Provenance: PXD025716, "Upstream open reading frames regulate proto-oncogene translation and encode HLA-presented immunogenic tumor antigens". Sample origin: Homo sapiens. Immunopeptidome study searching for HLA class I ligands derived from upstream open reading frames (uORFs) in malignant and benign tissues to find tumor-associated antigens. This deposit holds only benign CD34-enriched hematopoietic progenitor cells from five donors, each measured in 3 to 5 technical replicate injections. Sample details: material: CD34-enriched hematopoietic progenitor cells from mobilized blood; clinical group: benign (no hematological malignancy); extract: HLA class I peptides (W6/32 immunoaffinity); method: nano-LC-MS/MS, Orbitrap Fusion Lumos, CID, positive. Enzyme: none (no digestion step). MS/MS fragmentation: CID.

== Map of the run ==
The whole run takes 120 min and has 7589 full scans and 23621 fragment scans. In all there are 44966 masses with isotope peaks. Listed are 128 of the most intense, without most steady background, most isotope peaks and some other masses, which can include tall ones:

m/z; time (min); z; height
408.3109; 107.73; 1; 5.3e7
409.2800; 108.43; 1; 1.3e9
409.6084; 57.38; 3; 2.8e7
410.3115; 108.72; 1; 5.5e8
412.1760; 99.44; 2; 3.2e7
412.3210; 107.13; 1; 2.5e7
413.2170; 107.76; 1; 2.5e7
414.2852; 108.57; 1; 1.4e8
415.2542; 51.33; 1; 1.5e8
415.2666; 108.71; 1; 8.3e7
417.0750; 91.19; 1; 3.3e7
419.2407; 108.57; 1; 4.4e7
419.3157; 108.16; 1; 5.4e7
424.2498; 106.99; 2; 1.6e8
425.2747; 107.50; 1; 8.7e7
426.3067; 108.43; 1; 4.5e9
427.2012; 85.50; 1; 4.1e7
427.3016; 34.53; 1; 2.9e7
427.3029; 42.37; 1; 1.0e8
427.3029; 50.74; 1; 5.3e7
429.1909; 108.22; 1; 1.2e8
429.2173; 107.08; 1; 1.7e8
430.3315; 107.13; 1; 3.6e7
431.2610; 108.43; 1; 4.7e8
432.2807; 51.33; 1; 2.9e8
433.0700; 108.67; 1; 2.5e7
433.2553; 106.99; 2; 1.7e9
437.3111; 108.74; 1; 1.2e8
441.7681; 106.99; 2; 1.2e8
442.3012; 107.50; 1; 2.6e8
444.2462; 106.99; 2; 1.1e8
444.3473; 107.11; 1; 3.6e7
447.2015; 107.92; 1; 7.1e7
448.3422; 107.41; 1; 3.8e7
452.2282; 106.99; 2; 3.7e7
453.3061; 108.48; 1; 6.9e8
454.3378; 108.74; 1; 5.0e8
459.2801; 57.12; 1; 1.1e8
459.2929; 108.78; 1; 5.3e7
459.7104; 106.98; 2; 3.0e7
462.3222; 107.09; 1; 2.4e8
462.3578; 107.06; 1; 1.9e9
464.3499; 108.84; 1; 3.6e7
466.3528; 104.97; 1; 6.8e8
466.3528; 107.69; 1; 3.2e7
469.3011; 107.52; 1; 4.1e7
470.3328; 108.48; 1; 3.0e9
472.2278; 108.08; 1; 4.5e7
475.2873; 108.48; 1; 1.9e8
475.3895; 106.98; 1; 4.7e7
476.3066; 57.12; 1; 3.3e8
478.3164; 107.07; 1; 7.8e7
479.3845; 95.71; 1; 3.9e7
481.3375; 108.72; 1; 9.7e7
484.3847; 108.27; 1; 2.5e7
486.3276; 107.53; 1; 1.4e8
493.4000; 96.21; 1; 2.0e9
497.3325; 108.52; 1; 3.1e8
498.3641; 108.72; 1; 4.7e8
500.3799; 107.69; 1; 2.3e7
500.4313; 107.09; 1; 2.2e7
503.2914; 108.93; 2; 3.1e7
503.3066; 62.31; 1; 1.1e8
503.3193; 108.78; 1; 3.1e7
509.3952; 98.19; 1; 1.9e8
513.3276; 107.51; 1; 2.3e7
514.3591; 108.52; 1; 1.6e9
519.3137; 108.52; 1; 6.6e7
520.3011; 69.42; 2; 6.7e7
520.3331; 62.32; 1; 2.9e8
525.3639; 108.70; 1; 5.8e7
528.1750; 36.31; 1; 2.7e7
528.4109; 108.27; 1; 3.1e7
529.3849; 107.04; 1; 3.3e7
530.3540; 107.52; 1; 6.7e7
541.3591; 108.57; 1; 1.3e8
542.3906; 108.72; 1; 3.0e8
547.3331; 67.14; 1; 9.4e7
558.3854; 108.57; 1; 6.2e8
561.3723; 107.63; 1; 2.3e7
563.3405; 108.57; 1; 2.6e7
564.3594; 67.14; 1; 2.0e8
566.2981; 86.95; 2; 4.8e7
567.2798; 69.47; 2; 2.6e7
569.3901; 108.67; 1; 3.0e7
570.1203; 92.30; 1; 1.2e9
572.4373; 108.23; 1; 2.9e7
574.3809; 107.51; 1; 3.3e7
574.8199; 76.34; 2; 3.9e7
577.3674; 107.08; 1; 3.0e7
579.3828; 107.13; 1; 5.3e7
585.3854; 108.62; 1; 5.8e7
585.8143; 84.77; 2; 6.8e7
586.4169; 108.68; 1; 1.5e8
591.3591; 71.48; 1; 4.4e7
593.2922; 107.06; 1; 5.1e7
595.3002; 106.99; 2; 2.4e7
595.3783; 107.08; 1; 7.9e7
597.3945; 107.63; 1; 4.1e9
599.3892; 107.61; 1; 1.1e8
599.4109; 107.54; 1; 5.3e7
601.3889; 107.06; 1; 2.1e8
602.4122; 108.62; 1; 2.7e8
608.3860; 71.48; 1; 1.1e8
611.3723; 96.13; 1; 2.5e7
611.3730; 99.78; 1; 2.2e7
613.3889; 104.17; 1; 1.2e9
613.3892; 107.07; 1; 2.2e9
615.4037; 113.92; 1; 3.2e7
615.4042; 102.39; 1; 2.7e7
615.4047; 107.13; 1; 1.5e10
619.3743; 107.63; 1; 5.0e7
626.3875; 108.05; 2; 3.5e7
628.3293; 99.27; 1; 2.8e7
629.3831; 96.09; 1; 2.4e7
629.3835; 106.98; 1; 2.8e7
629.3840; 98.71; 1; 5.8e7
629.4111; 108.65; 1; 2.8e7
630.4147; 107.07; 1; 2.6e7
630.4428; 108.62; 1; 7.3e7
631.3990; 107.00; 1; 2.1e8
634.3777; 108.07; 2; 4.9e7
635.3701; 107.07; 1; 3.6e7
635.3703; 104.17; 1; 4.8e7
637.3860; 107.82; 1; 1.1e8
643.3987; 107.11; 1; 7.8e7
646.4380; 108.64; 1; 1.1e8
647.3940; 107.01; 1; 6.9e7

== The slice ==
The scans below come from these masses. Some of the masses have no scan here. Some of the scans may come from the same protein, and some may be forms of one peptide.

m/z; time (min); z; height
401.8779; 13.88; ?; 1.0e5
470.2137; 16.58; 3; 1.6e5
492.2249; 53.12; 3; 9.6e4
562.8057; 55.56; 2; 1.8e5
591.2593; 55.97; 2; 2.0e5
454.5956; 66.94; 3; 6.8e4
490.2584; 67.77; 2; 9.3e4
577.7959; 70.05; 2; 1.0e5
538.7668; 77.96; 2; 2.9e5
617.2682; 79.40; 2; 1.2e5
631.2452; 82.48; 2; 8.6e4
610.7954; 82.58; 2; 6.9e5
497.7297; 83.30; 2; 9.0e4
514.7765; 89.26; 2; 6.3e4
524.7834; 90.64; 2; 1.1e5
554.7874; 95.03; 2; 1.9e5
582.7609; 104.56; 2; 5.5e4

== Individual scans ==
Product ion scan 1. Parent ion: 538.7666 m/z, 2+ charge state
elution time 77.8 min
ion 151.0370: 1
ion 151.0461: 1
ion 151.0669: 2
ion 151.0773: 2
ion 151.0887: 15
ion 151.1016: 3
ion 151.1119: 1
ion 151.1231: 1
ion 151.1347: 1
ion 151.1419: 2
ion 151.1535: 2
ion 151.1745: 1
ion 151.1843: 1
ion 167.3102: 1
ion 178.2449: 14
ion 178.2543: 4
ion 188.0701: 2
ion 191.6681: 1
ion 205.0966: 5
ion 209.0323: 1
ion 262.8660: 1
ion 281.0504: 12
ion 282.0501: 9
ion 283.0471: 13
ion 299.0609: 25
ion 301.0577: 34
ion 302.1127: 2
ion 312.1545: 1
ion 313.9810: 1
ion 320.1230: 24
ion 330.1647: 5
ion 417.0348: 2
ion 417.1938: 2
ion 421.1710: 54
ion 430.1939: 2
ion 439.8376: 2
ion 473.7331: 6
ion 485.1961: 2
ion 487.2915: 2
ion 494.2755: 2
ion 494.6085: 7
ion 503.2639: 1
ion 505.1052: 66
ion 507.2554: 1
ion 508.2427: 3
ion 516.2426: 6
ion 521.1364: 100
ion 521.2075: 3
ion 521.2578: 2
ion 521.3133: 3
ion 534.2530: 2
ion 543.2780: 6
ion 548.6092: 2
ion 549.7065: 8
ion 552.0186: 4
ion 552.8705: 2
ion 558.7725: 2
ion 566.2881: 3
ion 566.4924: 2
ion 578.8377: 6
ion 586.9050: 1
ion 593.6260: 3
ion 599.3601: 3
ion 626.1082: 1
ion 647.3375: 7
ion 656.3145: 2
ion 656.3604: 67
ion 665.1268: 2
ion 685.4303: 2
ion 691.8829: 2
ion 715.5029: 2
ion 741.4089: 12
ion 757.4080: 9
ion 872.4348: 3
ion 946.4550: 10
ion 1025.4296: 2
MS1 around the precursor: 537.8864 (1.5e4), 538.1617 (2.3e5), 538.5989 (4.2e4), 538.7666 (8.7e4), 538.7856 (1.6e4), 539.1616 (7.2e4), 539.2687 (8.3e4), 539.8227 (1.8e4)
Ion assignments: 205.10 y1; 302.11 y2-H2O; 312.15 int LTD-H2O; 320.12 y2; 330.16 int LTD; 421.17 y3; 430.19 b4; 516.24 y4-H2O; 534.25 y4; 543.28 b5; 647.34 y5; 656.36 b6; 757.41 b7; 872.43 b8
Possible identities: {"AETQILTDW": "99%"}
Protein: Transcriptional adapter 3 (TADA3, O75528)

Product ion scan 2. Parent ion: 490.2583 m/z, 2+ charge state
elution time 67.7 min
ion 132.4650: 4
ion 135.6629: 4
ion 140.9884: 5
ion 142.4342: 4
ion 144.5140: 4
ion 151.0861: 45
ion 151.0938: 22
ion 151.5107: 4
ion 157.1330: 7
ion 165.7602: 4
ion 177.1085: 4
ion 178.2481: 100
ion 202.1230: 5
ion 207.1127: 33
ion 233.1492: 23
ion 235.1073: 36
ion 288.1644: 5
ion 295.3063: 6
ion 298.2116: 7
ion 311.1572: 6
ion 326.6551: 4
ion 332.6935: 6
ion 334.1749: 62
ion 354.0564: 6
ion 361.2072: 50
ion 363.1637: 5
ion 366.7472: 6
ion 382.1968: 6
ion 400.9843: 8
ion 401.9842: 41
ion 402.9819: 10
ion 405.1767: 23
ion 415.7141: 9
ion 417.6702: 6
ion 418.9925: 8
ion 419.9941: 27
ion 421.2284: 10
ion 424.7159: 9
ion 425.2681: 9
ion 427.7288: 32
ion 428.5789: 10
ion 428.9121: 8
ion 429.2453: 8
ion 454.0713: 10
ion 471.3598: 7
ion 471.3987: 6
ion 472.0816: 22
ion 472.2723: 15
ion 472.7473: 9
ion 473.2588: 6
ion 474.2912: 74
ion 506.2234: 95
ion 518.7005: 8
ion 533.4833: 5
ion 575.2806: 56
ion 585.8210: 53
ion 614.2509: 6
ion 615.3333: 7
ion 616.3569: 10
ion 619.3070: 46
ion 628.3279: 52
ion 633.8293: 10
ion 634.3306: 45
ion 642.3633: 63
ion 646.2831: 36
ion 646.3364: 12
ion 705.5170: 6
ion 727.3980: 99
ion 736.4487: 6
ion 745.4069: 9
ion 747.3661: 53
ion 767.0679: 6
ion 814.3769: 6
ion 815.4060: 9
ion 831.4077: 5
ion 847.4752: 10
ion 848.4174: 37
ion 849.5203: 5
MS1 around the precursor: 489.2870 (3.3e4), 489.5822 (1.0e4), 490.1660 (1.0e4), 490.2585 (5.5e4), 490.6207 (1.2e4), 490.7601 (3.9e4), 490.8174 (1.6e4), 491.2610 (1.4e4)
Ion assignments: 207.11 a2; 233.15 y2; 235.11 b2; 334.17 b3; 361.21 y3; 474.29 y4; 506.22 b5; 619.31 b6; 628.33 y6-H2O; 646.34 y6; 727.40 y7-H2O; 745.41 y7; 747.37 b7; 848.42 b8
Possible identities: {"AYVGDLQTL": "99%"}
Protein: Ankyrin repeat and SOCS box protein 1 (ASB1, Q9Y576)

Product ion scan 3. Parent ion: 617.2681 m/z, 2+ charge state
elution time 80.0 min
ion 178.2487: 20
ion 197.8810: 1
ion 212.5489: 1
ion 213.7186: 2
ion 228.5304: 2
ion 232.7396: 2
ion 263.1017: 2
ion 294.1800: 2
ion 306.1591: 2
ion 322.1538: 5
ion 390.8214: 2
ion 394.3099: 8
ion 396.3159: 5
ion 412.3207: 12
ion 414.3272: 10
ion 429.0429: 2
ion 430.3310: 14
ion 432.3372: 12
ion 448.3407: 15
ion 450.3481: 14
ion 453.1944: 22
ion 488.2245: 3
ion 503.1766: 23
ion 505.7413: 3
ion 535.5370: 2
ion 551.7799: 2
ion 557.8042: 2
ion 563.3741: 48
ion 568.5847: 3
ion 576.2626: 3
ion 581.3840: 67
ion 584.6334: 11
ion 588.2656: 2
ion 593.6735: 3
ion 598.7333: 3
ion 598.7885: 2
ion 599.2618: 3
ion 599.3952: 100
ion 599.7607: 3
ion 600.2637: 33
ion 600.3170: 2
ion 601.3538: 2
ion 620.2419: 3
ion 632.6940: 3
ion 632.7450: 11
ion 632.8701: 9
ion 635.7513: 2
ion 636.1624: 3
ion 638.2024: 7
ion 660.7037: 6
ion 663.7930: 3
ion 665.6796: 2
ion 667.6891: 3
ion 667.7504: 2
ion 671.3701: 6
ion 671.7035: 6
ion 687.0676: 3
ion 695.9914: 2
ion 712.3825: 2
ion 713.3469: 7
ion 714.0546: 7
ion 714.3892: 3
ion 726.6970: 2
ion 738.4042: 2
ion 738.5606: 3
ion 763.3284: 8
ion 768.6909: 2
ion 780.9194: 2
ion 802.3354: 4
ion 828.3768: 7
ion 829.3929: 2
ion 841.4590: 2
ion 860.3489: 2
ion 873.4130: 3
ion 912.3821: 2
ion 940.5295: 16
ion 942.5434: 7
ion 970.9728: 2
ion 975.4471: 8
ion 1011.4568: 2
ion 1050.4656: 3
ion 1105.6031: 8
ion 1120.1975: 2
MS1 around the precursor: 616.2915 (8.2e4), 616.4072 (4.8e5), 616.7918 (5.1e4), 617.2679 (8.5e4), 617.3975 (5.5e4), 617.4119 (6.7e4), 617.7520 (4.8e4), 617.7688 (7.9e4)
Ion assignments: 322.15 y2; 453.19 y3; 488.22 y7(2+); 503.18 b4-H2O; 600.26 y4; 713.35 y5; 763.33 b6-H2O; 828.38 y6; 912.38 b7; 975.45 y7; 1050.47 b8-H2O
Possible identities: {"EEFDLFMRM(ox)": "90%", "EEFDLFM(ox)RM": "10%"}
These differ only in where the modification sits.
Protein: SWI/SNF-related matrix-associated actin-dependent regulator of chromatin subfamily A member 2 (SMARCA2, P51531) (or a close relative)

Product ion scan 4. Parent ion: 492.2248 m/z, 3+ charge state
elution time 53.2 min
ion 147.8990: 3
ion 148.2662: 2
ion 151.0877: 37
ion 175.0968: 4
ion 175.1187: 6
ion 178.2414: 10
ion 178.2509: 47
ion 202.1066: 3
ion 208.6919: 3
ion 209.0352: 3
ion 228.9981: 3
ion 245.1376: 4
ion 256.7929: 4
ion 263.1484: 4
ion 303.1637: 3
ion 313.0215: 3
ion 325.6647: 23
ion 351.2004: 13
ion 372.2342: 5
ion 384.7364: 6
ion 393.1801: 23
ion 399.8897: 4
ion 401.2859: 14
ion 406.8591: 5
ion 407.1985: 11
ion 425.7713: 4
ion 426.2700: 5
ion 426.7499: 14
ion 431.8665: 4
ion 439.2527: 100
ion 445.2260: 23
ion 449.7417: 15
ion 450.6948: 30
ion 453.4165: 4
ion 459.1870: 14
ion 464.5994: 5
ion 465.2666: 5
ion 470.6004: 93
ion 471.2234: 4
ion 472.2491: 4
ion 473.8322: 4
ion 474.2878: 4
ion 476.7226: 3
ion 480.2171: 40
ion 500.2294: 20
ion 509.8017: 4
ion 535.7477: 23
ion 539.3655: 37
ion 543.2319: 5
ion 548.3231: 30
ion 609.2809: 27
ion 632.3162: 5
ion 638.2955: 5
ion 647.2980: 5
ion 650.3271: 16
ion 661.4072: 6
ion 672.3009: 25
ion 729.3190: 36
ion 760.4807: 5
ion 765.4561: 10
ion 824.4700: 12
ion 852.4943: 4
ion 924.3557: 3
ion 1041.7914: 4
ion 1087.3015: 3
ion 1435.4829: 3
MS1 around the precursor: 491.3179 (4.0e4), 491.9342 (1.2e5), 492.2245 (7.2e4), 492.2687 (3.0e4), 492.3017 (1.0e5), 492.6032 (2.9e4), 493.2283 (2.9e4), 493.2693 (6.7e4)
Ion assignments: 393.18 y6(2+); 450.69 y7(2+); 459.19 b4-NH3; 500.23 y8(2+); 535.75 y9(2+); 543.23 y4; 609.28 y10(2+); 638.30 b11-H2O(2+); 647.30 b11(2+); 672.30 b6-H2O
Possible identities: {"QEFAVDLEHHSY": "99%"}
Protein: Exosome complex component 10 (EXOSC10, Q01780)
Probably co-isolated: RSKYDYLM(ox)ILR, 3+, precursor 491.93. Ions: 175.12 y1; 372.23 b3; 401.29 y3; 548.32 y4; 650.33 b5; 661.41 y5; 824.47 y6

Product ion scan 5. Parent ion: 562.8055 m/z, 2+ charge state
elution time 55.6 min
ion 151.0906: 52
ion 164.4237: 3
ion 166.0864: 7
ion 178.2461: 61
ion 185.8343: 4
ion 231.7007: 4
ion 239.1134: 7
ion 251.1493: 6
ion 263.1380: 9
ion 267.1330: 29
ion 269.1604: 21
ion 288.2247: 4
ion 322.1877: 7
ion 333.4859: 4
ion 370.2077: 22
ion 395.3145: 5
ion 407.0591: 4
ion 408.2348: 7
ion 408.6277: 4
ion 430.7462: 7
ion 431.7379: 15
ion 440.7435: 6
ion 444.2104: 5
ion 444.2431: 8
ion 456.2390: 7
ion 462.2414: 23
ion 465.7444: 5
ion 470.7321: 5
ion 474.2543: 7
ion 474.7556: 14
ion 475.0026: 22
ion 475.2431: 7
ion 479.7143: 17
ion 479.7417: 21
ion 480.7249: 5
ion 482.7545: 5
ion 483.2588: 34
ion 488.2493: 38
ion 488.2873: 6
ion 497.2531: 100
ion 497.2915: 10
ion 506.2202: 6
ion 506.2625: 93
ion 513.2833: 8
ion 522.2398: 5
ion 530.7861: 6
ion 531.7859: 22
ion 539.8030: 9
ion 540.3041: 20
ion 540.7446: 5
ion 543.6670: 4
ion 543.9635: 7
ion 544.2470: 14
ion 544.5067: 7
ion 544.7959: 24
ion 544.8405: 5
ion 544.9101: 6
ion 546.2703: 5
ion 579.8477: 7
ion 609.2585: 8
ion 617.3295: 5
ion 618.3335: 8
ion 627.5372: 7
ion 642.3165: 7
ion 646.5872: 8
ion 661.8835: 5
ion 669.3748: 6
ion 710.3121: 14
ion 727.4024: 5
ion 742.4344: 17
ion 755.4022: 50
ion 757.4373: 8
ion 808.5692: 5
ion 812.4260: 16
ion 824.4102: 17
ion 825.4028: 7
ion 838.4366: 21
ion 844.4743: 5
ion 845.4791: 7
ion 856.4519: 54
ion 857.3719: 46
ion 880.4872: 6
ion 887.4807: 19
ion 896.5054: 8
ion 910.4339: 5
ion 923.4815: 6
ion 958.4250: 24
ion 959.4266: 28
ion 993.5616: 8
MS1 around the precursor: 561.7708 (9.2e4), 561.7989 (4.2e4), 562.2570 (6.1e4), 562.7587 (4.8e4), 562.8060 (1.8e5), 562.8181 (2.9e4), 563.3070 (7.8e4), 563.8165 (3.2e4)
Ion assignments: 251.15 y2-H2O; 269.16 y2; 370.21 y3; 456.24 b4; 488.25 b8-H2O(2+); 497.25 b8(2+); 642.32 b5; 669.37 y5; 727.40 a6; 755.40 b6; 838.44 b7-H2O; 856.45 b7; 896.51 y7; 993.56 y8
Possible identities: {"MPARWLTHL": "99%"}
Protein: Dol-P-Man:Man(5)GlcNAc(2)-PP-Dol alpha-1,3-mannosyltransferase (ALG3, Q92685)

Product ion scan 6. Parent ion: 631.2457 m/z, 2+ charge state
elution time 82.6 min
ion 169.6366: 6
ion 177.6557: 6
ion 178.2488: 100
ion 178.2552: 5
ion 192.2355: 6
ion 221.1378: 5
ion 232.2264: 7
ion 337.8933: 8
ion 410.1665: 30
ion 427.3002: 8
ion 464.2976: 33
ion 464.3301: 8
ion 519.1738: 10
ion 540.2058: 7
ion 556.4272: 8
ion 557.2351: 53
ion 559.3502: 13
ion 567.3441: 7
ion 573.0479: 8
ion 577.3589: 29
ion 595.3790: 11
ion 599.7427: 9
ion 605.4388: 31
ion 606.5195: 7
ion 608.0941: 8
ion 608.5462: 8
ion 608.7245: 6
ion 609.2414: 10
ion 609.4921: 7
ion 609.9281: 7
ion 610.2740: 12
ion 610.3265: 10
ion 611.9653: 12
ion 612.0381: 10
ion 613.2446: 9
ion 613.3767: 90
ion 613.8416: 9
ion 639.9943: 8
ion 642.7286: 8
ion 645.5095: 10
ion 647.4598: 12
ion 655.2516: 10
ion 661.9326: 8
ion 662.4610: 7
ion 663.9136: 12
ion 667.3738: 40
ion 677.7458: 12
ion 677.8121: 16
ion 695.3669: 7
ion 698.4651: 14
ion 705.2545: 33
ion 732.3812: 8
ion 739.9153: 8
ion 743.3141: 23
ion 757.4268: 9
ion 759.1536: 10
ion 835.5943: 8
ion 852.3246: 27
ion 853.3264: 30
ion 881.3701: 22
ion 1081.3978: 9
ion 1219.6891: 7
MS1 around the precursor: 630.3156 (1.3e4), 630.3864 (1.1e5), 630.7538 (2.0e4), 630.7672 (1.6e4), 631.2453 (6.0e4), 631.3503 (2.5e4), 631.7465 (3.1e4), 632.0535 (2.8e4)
Ion assignments: 410.17 y3; 519.17 b4; 540.21 y4-NH3; 557.24 y4; 705.25 b5; 743.31 y5; 852.32 b6
Possible identities: {"EEMEWFNNY": "90%"}
Protein: DNA replication complex GINS protein PSF1 (GINS1, Q14691)

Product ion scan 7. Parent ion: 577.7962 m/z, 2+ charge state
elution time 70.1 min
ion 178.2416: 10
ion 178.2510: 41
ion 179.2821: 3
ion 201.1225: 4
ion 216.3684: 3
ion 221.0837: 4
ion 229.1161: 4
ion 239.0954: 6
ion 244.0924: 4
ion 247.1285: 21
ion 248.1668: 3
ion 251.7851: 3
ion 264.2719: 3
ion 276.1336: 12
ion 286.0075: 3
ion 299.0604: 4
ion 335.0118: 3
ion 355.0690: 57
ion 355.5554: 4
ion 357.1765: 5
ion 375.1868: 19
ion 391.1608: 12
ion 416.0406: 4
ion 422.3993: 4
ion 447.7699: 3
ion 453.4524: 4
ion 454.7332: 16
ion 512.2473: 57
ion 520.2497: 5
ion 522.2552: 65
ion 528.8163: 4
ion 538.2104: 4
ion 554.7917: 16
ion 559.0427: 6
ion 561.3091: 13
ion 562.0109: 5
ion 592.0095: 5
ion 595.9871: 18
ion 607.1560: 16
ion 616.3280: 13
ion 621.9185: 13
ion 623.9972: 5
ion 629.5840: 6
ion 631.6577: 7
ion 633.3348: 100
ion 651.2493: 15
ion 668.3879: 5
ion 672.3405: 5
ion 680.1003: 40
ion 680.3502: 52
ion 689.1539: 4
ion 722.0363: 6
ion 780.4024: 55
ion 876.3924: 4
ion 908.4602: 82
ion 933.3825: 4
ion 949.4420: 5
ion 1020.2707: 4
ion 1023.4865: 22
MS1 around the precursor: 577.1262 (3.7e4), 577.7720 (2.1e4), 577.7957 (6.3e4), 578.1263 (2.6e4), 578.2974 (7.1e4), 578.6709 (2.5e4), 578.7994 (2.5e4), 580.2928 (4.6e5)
Ion assignments: 229.12 y2-H2O; 244.09 int QD; 247.13 y2; 276.13 int FQ; 357.18 y3-H2O; 375.19 y3; 391.16 int FQD; 454.73 b7(2+); 512.25 b8(2+); 520.25 b4; 522.26 y4; 633.33 b5; 780.40 b6; 908.46 b7; 1023.49 b8
Possible identities: {"RYAEIFQDL": "99%"}
Protein: Protein virilizer homolog (VIRMA, Q69YN4)

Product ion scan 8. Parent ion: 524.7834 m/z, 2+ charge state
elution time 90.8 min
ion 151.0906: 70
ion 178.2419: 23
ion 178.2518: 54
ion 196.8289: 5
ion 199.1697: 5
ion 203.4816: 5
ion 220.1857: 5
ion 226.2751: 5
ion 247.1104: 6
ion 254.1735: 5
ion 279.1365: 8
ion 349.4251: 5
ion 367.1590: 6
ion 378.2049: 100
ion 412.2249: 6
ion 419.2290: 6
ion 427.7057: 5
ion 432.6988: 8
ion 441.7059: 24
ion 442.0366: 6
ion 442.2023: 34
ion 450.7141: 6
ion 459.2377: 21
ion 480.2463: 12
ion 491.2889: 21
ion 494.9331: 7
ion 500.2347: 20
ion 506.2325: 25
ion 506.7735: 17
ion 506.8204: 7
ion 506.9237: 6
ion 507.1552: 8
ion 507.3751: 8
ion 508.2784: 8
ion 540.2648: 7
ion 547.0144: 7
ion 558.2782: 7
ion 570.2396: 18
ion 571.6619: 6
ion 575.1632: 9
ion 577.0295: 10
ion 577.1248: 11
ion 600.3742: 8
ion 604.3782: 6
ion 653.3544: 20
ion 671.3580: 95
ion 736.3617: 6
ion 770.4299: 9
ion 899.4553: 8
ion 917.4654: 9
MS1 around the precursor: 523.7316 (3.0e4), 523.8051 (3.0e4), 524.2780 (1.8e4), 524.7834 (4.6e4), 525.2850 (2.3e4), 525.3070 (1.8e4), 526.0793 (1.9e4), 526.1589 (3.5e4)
Ion assignments: 279.14 y2; 378.20 y3; 491.29 y4; 540.26 b5-H2O; 558.28 b5; 604.38 y5; 653.35 b6-H2O; 671.36 b6; 770.43 b7; 899.46 b8-H2O; 917.47 b8
Possible identities: {"EEVSLIVM(ox)L": "99%"}
Protein: Tyrosine-protein phosphatase non-receptor type 7 (PTPN7, P35236)

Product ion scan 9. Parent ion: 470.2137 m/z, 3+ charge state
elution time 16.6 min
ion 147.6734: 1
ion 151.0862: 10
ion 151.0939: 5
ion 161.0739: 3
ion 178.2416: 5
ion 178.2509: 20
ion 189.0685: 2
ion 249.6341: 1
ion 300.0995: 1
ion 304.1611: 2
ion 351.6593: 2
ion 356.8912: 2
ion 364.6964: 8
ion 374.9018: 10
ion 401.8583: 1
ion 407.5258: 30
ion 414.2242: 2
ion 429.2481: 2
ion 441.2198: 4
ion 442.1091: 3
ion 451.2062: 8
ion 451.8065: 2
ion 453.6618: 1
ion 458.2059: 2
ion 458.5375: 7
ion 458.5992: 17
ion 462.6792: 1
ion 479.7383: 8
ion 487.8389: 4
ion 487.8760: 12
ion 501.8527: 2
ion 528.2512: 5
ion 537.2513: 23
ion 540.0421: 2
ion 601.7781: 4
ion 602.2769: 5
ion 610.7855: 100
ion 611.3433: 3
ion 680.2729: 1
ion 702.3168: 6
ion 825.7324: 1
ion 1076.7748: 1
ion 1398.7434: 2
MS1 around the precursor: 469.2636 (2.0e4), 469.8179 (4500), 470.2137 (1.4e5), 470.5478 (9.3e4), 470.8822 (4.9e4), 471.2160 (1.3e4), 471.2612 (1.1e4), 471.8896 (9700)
Ion assignments: 161.07 a2; 189.07 b2; 304.16 y2; 351.66 y6(2+); 407.53 y10(3+); 441.22 y3; 451.21 y11(3+); 479.74 y8(2+); 528.25 y4; 537.25 y9(2+); 601.78 y10-H2O(2+); 602.28 y10-NH3(2+); 610.79 y10(2+); 702.32 y6
Possible identities: {"GMFDQKSSSHER": "99%"}
Protein: SWI/SNF-related matrix-associated actin-dependent regulator of chromatin subfamily A member 2 (SMARCA2, P51531) (or a close relative)

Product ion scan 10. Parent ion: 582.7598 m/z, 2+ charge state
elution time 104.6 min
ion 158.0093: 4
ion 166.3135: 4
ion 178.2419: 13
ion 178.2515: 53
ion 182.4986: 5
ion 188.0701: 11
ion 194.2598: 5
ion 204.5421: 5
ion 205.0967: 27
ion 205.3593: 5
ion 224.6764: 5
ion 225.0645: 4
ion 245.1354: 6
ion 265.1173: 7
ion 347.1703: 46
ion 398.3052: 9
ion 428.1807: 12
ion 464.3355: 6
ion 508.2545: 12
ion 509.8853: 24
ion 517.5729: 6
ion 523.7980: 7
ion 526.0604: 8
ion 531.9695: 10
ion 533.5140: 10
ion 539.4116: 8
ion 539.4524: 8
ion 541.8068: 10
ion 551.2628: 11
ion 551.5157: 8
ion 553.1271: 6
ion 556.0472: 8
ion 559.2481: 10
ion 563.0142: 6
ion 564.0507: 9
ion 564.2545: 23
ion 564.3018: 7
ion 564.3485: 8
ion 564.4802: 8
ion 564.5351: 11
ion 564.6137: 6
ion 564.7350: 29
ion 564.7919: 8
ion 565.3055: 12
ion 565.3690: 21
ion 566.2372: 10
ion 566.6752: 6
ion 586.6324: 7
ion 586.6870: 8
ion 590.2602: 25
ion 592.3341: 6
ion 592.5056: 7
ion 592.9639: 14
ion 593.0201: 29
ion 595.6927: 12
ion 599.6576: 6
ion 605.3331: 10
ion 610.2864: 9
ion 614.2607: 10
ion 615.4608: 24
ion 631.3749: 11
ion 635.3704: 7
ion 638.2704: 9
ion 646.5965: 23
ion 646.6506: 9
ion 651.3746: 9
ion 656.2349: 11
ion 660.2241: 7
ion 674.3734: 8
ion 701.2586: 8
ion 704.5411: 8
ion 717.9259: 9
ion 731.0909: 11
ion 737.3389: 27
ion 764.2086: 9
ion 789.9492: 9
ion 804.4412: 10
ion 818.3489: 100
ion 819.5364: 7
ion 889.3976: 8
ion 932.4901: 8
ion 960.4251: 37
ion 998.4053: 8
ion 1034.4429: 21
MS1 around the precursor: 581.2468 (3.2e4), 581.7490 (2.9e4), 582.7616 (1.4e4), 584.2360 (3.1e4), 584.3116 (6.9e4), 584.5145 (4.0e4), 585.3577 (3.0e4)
Ion assignments: 205.10 y1; 265.12 b2; 347.17 y3; 428.18 b3; 551.26 y5; 614.26 b4; 737.34 y6; 818.35 b6; 960.43 b8
Possible identities: {"TYYWGFAAW": "99%"}
Protein: Very-long-chain enoyl-CoA reductase (TECR, Q9NZ01)

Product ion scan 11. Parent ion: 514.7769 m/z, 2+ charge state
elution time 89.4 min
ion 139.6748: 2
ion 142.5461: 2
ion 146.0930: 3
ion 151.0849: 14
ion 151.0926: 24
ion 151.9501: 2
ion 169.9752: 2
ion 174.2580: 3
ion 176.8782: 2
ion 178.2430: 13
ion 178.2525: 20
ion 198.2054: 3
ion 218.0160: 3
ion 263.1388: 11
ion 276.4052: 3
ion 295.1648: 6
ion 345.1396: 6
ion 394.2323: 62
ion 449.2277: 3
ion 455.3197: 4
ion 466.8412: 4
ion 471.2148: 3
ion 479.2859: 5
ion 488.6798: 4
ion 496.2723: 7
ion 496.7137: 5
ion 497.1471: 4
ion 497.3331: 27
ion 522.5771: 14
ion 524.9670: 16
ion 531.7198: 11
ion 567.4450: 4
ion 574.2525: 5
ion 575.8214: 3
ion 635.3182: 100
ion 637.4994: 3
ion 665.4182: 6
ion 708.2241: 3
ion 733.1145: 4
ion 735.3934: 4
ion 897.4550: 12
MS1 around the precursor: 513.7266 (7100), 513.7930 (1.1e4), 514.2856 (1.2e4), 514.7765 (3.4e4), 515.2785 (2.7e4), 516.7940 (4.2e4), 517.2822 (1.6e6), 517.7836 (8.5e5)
Ion assignments: 263.14 b2; 295.16 y2; 394.23 y3; 635.32 b6; 897.46 b8
Possible identities: {"VYPAGFVYI": "90%"}
Protein: Dol-P-Man:Man(5)GlcNAc(2)-PP-Dol alpha-1,3-mannosyltransferase (ALG3, Q92685)

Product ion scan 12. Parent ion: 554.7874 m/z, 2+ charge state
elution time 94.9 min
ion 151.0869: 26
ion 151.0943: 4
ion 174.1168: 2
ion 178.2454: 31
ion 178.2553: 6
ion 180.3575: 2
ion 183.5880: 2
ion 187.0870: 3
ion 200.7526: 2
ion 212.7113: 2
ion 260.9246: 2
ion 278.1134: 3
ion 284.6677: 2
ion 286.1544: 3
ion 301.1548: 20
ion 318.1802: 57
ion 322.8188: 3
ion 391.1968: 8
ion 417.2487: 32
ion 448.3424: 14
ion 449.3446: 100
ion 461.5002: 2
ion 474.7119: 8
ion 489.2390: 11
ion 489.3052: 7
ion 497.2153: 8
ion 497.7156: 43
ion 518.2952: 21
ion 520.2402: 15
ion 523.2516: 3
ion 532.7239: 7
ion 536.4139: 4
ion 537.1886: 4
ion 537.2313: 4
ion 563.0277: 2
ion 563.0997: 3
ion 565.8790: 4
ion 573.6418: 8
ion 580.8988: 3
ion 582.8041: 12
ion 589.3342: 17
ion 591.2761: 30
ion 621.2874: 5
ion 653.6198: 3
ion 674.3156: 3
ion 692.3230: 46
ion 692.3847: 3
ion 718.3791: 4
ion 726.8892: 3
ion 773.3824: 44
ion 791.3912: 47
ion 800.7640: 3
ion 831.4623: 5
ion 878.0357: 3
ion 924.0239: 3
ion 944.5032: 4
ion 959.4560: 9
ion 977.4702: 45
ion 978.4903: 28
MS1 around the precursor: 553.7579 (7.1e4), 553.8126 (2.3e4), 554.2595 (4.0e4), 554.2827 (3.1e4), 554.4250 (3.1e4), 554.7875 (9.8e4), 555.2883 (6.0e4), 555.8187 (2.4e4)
Ion assignments: 278.11 b2; 286.15 int VW; 318.18 y2; 391.20 b3; 417.25 y3; 518.30 y4; 520.24 b4; 589.33 y5; 591.28 b5; 674.32 b6-H2O; 692.32 b6; 718.38 y6; 773.38 b7-H2O; 791.39 b7; 831.46 y7; 959.46 b8-H2O; 977.47 b8
Possible identities: {"NYLEATVWI": "99%"}
Protein: Exosome complex exonuclease RRP44 (DIS3, Q9Y2L1)

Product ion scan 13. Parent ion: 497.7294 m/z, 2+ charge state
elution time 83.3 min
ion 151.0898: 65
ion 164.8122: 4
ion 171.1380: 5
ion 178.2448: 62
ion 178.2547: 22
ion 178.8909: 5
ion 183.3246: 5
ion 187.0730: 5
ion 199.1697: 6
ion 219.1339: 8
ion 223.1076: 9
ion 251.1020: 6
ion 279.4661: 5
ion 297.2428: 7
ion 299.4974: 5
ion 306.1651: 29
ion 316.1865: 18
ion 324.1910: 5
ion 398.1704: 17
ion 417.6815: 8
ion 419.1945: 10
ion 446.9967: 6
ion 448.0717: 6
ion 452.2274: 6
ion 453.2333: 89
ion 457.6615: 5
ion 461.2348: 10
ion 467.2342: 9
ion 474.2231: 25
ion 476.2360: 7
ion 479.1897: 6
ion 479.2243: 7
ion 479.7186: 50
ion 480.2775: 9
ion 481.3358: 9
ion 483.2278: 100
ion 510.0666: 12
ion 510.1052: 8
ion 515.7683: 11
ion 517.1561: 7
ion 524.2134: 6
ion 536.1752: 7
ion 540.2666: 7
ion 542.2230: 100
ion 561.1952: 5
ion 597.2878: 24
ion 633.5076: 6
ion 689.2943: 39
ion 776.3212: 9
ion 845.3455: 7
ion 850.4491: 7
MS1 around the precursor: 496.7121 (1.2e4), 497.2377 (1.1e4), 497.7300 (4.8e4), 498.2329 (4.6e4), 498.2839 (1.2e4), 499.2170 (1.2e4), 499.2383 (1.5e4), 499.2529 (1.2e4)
Ion assignments: 219.13 y2; 223.11 a2; 251.10 b2; 306.17 y3; 398.17 b3; 453.23 y4; 524.21 b5-H2O; 540.27 y5; 542.22 b5; 597.29 y6; 689.29 b6; 776.32 b7; 845.35 b8-H2O
Possible identities: {"SYFGSFSSL": "99%"}
Protein: Run domain Beclin-1-interacting and cysteine-rich domain-containing protein (RUBCN, Q92622)

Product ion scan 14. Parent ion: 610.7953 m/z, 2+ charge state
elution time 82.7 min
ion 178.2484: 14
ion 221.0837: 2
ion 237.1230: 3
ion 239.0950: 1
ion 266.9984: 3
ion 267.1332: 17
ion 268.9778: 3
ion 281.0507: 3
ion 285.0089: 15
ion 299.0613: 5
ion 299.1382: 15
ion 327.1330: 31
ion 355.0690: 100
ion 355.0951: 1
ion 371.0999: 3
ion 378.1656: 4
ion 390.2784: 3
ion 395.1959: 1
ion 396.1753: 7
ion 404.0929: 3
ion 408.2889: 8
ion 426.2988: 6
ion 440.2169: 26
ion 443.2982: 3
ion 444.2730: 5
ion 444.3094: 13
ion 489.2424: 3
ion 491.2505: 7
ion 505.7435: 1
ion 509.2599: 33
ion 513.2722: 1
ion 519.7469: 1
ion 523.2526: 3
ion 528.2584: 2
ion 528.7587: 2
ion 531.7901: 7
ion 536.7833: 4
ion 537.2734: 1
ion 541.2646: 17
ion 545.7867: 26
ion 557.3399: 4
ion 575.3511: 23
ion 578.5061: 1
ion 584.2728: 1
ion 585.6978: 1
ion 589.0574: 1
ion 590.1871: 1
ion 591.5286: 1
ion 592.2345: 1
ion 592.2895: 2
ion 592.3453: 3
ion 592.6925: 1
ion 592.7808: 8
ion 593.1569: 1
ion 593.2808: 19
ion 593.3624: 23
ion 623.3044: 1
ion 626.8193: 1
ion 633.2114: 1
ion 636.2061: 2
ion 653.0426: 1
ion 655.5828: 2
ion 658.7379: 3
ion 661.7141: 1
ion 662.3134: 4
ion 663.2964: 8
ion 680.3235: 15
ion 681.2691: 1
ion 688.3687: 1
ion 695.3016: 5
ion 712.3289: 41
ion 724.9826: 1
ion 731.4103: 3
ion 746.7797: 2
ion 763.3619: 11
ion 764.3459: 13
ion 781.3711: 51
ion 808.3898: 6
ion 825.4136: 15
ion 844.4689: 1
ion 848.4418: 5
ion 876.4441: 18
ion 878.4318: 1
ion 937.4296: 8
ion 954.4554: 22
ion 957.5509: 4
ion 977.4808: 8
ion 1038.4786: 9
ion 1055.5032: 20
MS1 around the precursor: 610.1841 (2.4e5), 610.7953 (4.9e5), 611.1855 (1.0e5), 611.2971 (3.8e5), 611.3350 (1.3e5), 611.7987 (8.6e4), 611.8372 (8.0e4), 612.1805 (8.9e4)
Ion assignments: 267.13 y2; 299.14 a2; 327.13 b2; 378.17 y3-H2O; 396.18 y3; 440.22 b3; 491.25 y4-H2O; 509.26 y4; 513.27 a4; 523.25 b4-H2O; 541.26 b4; 623.30 y5; 662.31 y6-H2O; 663.30 y6-NH3; 680.32 y6; 695.30 b6-NH3; 712.33 b6; 763.36 y7-H2O; 764.35 y7-NH3; 781.37 y7; 808.39 b7-NH3; 825.41 b7; 876.44 y8-H2O; 937.43 b8-NH3; 954.46 b8; 1038.48 b9-NH3; 1055.50 b9
Possible identities: {"YYITGNLETF": "99%"}
Protein: Protein sel-1 homolog 3 (SEL1L3, Q68CR1)
Probably co-isolated: TYIRWQELL, 2+, precursor 611.33. Ions: 688.37 y5; 844.47 y6; 848.44 b6; 957.55 y7; 977.48 b7

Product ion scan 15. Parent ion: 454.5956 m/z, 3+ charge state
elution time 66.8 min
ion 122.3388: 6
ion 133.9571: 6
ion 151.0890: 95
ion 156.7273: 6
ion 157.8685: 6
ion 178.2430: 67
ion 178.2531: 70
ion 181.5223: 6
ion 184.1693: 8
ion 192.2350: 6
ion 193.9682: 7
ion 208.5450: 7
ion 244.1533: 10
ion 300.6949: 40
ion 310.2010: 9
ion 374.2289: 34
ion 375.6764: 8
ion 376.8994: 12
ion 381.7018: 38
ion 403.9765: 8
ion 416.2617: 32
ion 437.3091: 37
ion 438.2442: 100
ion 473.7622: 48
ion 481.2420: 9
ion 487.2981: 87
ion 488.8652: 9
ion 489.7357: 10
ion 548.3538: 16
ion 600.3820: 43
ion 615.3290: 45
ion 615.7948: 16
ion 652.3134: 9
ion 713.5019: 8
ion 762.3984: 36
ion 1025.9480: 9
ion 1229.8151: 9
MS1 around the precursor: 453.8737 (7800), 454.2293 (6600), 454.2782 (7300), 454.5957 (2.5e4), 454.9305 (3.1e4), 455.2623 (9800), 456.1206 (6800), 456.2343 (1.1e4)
Ion assignments: 244.15 y4(2+); 300.69 y5(2+); 374.23 y6(2+); 381.70 b6(2+); 416.26 y3; 438.24 b7(2+); 473.76 b8(2+); 487.30 y4; 600.38 y5; 615.33 b5; 762.40 b6
Possible identities: {"RVMEVFLAQLR": "90%"}
Protein: GPI-anchor transamidase component PIGS (PIGS, Q96S52)

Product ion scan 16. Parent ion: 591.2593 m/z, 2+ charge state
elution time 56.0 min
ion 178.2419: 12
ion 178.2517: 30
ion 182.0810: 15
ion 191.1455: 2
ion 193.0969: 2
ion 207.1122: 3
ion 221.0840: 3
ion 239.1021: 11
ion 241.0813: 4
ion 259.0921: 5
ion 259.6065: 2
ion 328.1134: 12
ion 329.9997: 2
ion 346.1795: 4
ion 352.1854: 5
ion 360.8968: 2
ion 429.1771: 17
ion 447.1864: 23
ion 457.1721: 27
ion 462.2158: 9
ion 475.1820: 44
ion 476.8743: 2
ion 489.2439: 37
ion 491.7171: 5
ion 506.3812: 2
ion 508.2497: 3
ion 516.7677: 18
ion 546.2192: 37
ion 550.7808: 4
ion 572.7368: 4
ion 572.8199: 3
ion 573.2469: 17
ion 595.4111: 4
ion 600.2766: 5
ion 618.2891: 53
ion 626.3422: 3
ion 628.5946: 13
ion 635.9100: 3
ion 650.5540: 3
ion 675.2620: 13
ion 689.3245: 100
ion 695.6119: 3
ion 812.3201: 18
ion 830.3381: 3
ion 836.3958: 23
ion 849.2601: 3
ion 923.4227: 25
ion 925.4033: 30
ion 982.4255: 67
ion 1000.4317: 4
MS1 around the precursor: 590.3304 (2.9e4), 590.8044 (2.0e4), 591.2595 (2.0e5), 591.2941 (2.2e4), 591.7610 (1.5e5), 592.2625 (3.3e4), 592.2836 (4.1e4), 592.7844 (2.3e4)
Ion assignments: 182.08 y1; 239.10 y2; 241.08 b2-H2O; 259.09 b2; 328.11 b3-H2O; 352.19 y3; 462.22 y8(2+); 475.18 b4-H2O; 489.24 y4; 491.72 b9-H2O(2+); 546.22 b5-H2O; 600.28 y5-H2O; 618.29 y5; 675.26 b6-H2O; 689.32 y6; 812.32 b7-H2O; 830.34 b7; 836.40 y7; 923.42 y8; 925.40 b8-H2O; 982.43 b9-H2O; 1000.43 b9
Possible identities: {"EESFAEHLGY": "99%"}
Protein: SWI/SNF-related matrix-associated actin-dependent regulator of chromatin subfamily A member 2 (SMARCA2, P51531)

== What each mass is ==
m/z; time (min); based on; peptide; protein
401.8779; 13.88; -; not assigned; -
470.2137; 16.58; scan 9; GMFDQKSSSHER; SMARCA2 (or a close relative)
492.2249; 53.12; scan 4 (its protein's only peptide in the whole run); QEFAVDLEHHSY; EXOSC10 (rests on one peptide)
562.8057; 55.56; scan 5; MPARWLTHL; ALG3
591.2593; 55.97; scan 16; EESFAEHLGY; SMARCA2
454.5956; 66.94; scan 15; RVMEVFLAQLR; PIGS
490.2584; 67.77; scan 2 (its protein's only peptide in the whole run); AYVGDLQTL; ASB1 (rests on one peptide)
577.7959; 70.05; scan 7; RYAEIFQDL; VIRMA
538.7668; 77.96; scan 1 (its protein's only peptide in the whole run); AETQILTDW; TADA3 (rests on one peptide)
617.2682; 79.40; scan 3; EEFDLFMRM(ox) (site uncertain); SMARCA2 (or a close relative)
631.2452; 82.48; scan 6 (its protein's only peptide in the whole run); EEMEWFNNY; GINS1 (rests on one peptide)
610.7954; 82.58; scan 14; YYITGNLETF; SEL1L3
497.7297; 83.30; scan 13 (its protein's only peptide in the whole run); SYFGSFSSL; RUBCN (rests on one peptide)
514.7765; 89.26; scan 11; VYPAGFVYI; ALG3
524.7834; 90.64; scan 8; EEVSLIVM(ox)L; PTPN7
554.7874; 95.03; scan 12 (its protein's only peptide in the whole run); NYLEATVWI; DIS3 (rests on one peptide)
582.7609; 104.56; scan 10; TYYWGFAAW; TECR

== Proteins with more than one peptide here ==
- Scans 3, 9 and 16: 3 peptides of SWI/SNF-related matrix-associated actin-dependent regulator of chromatin subfamily A member 2 (SMARCA2, P51531). These scans cover residues 1026-1035, 1202-1213 and 1248-1256 of its 1590 residues. 2 of the peptides could also come from a close relative.
- Scans 5 and 11: 2 peptides of Dol-P-Man:Man(5)GlcNAc(2)-PP-Dol alpha-1,3-mannosyltransferase (ALG3, Q92685). These scans cover residues 99-107 and 375-383 of its 438 residues.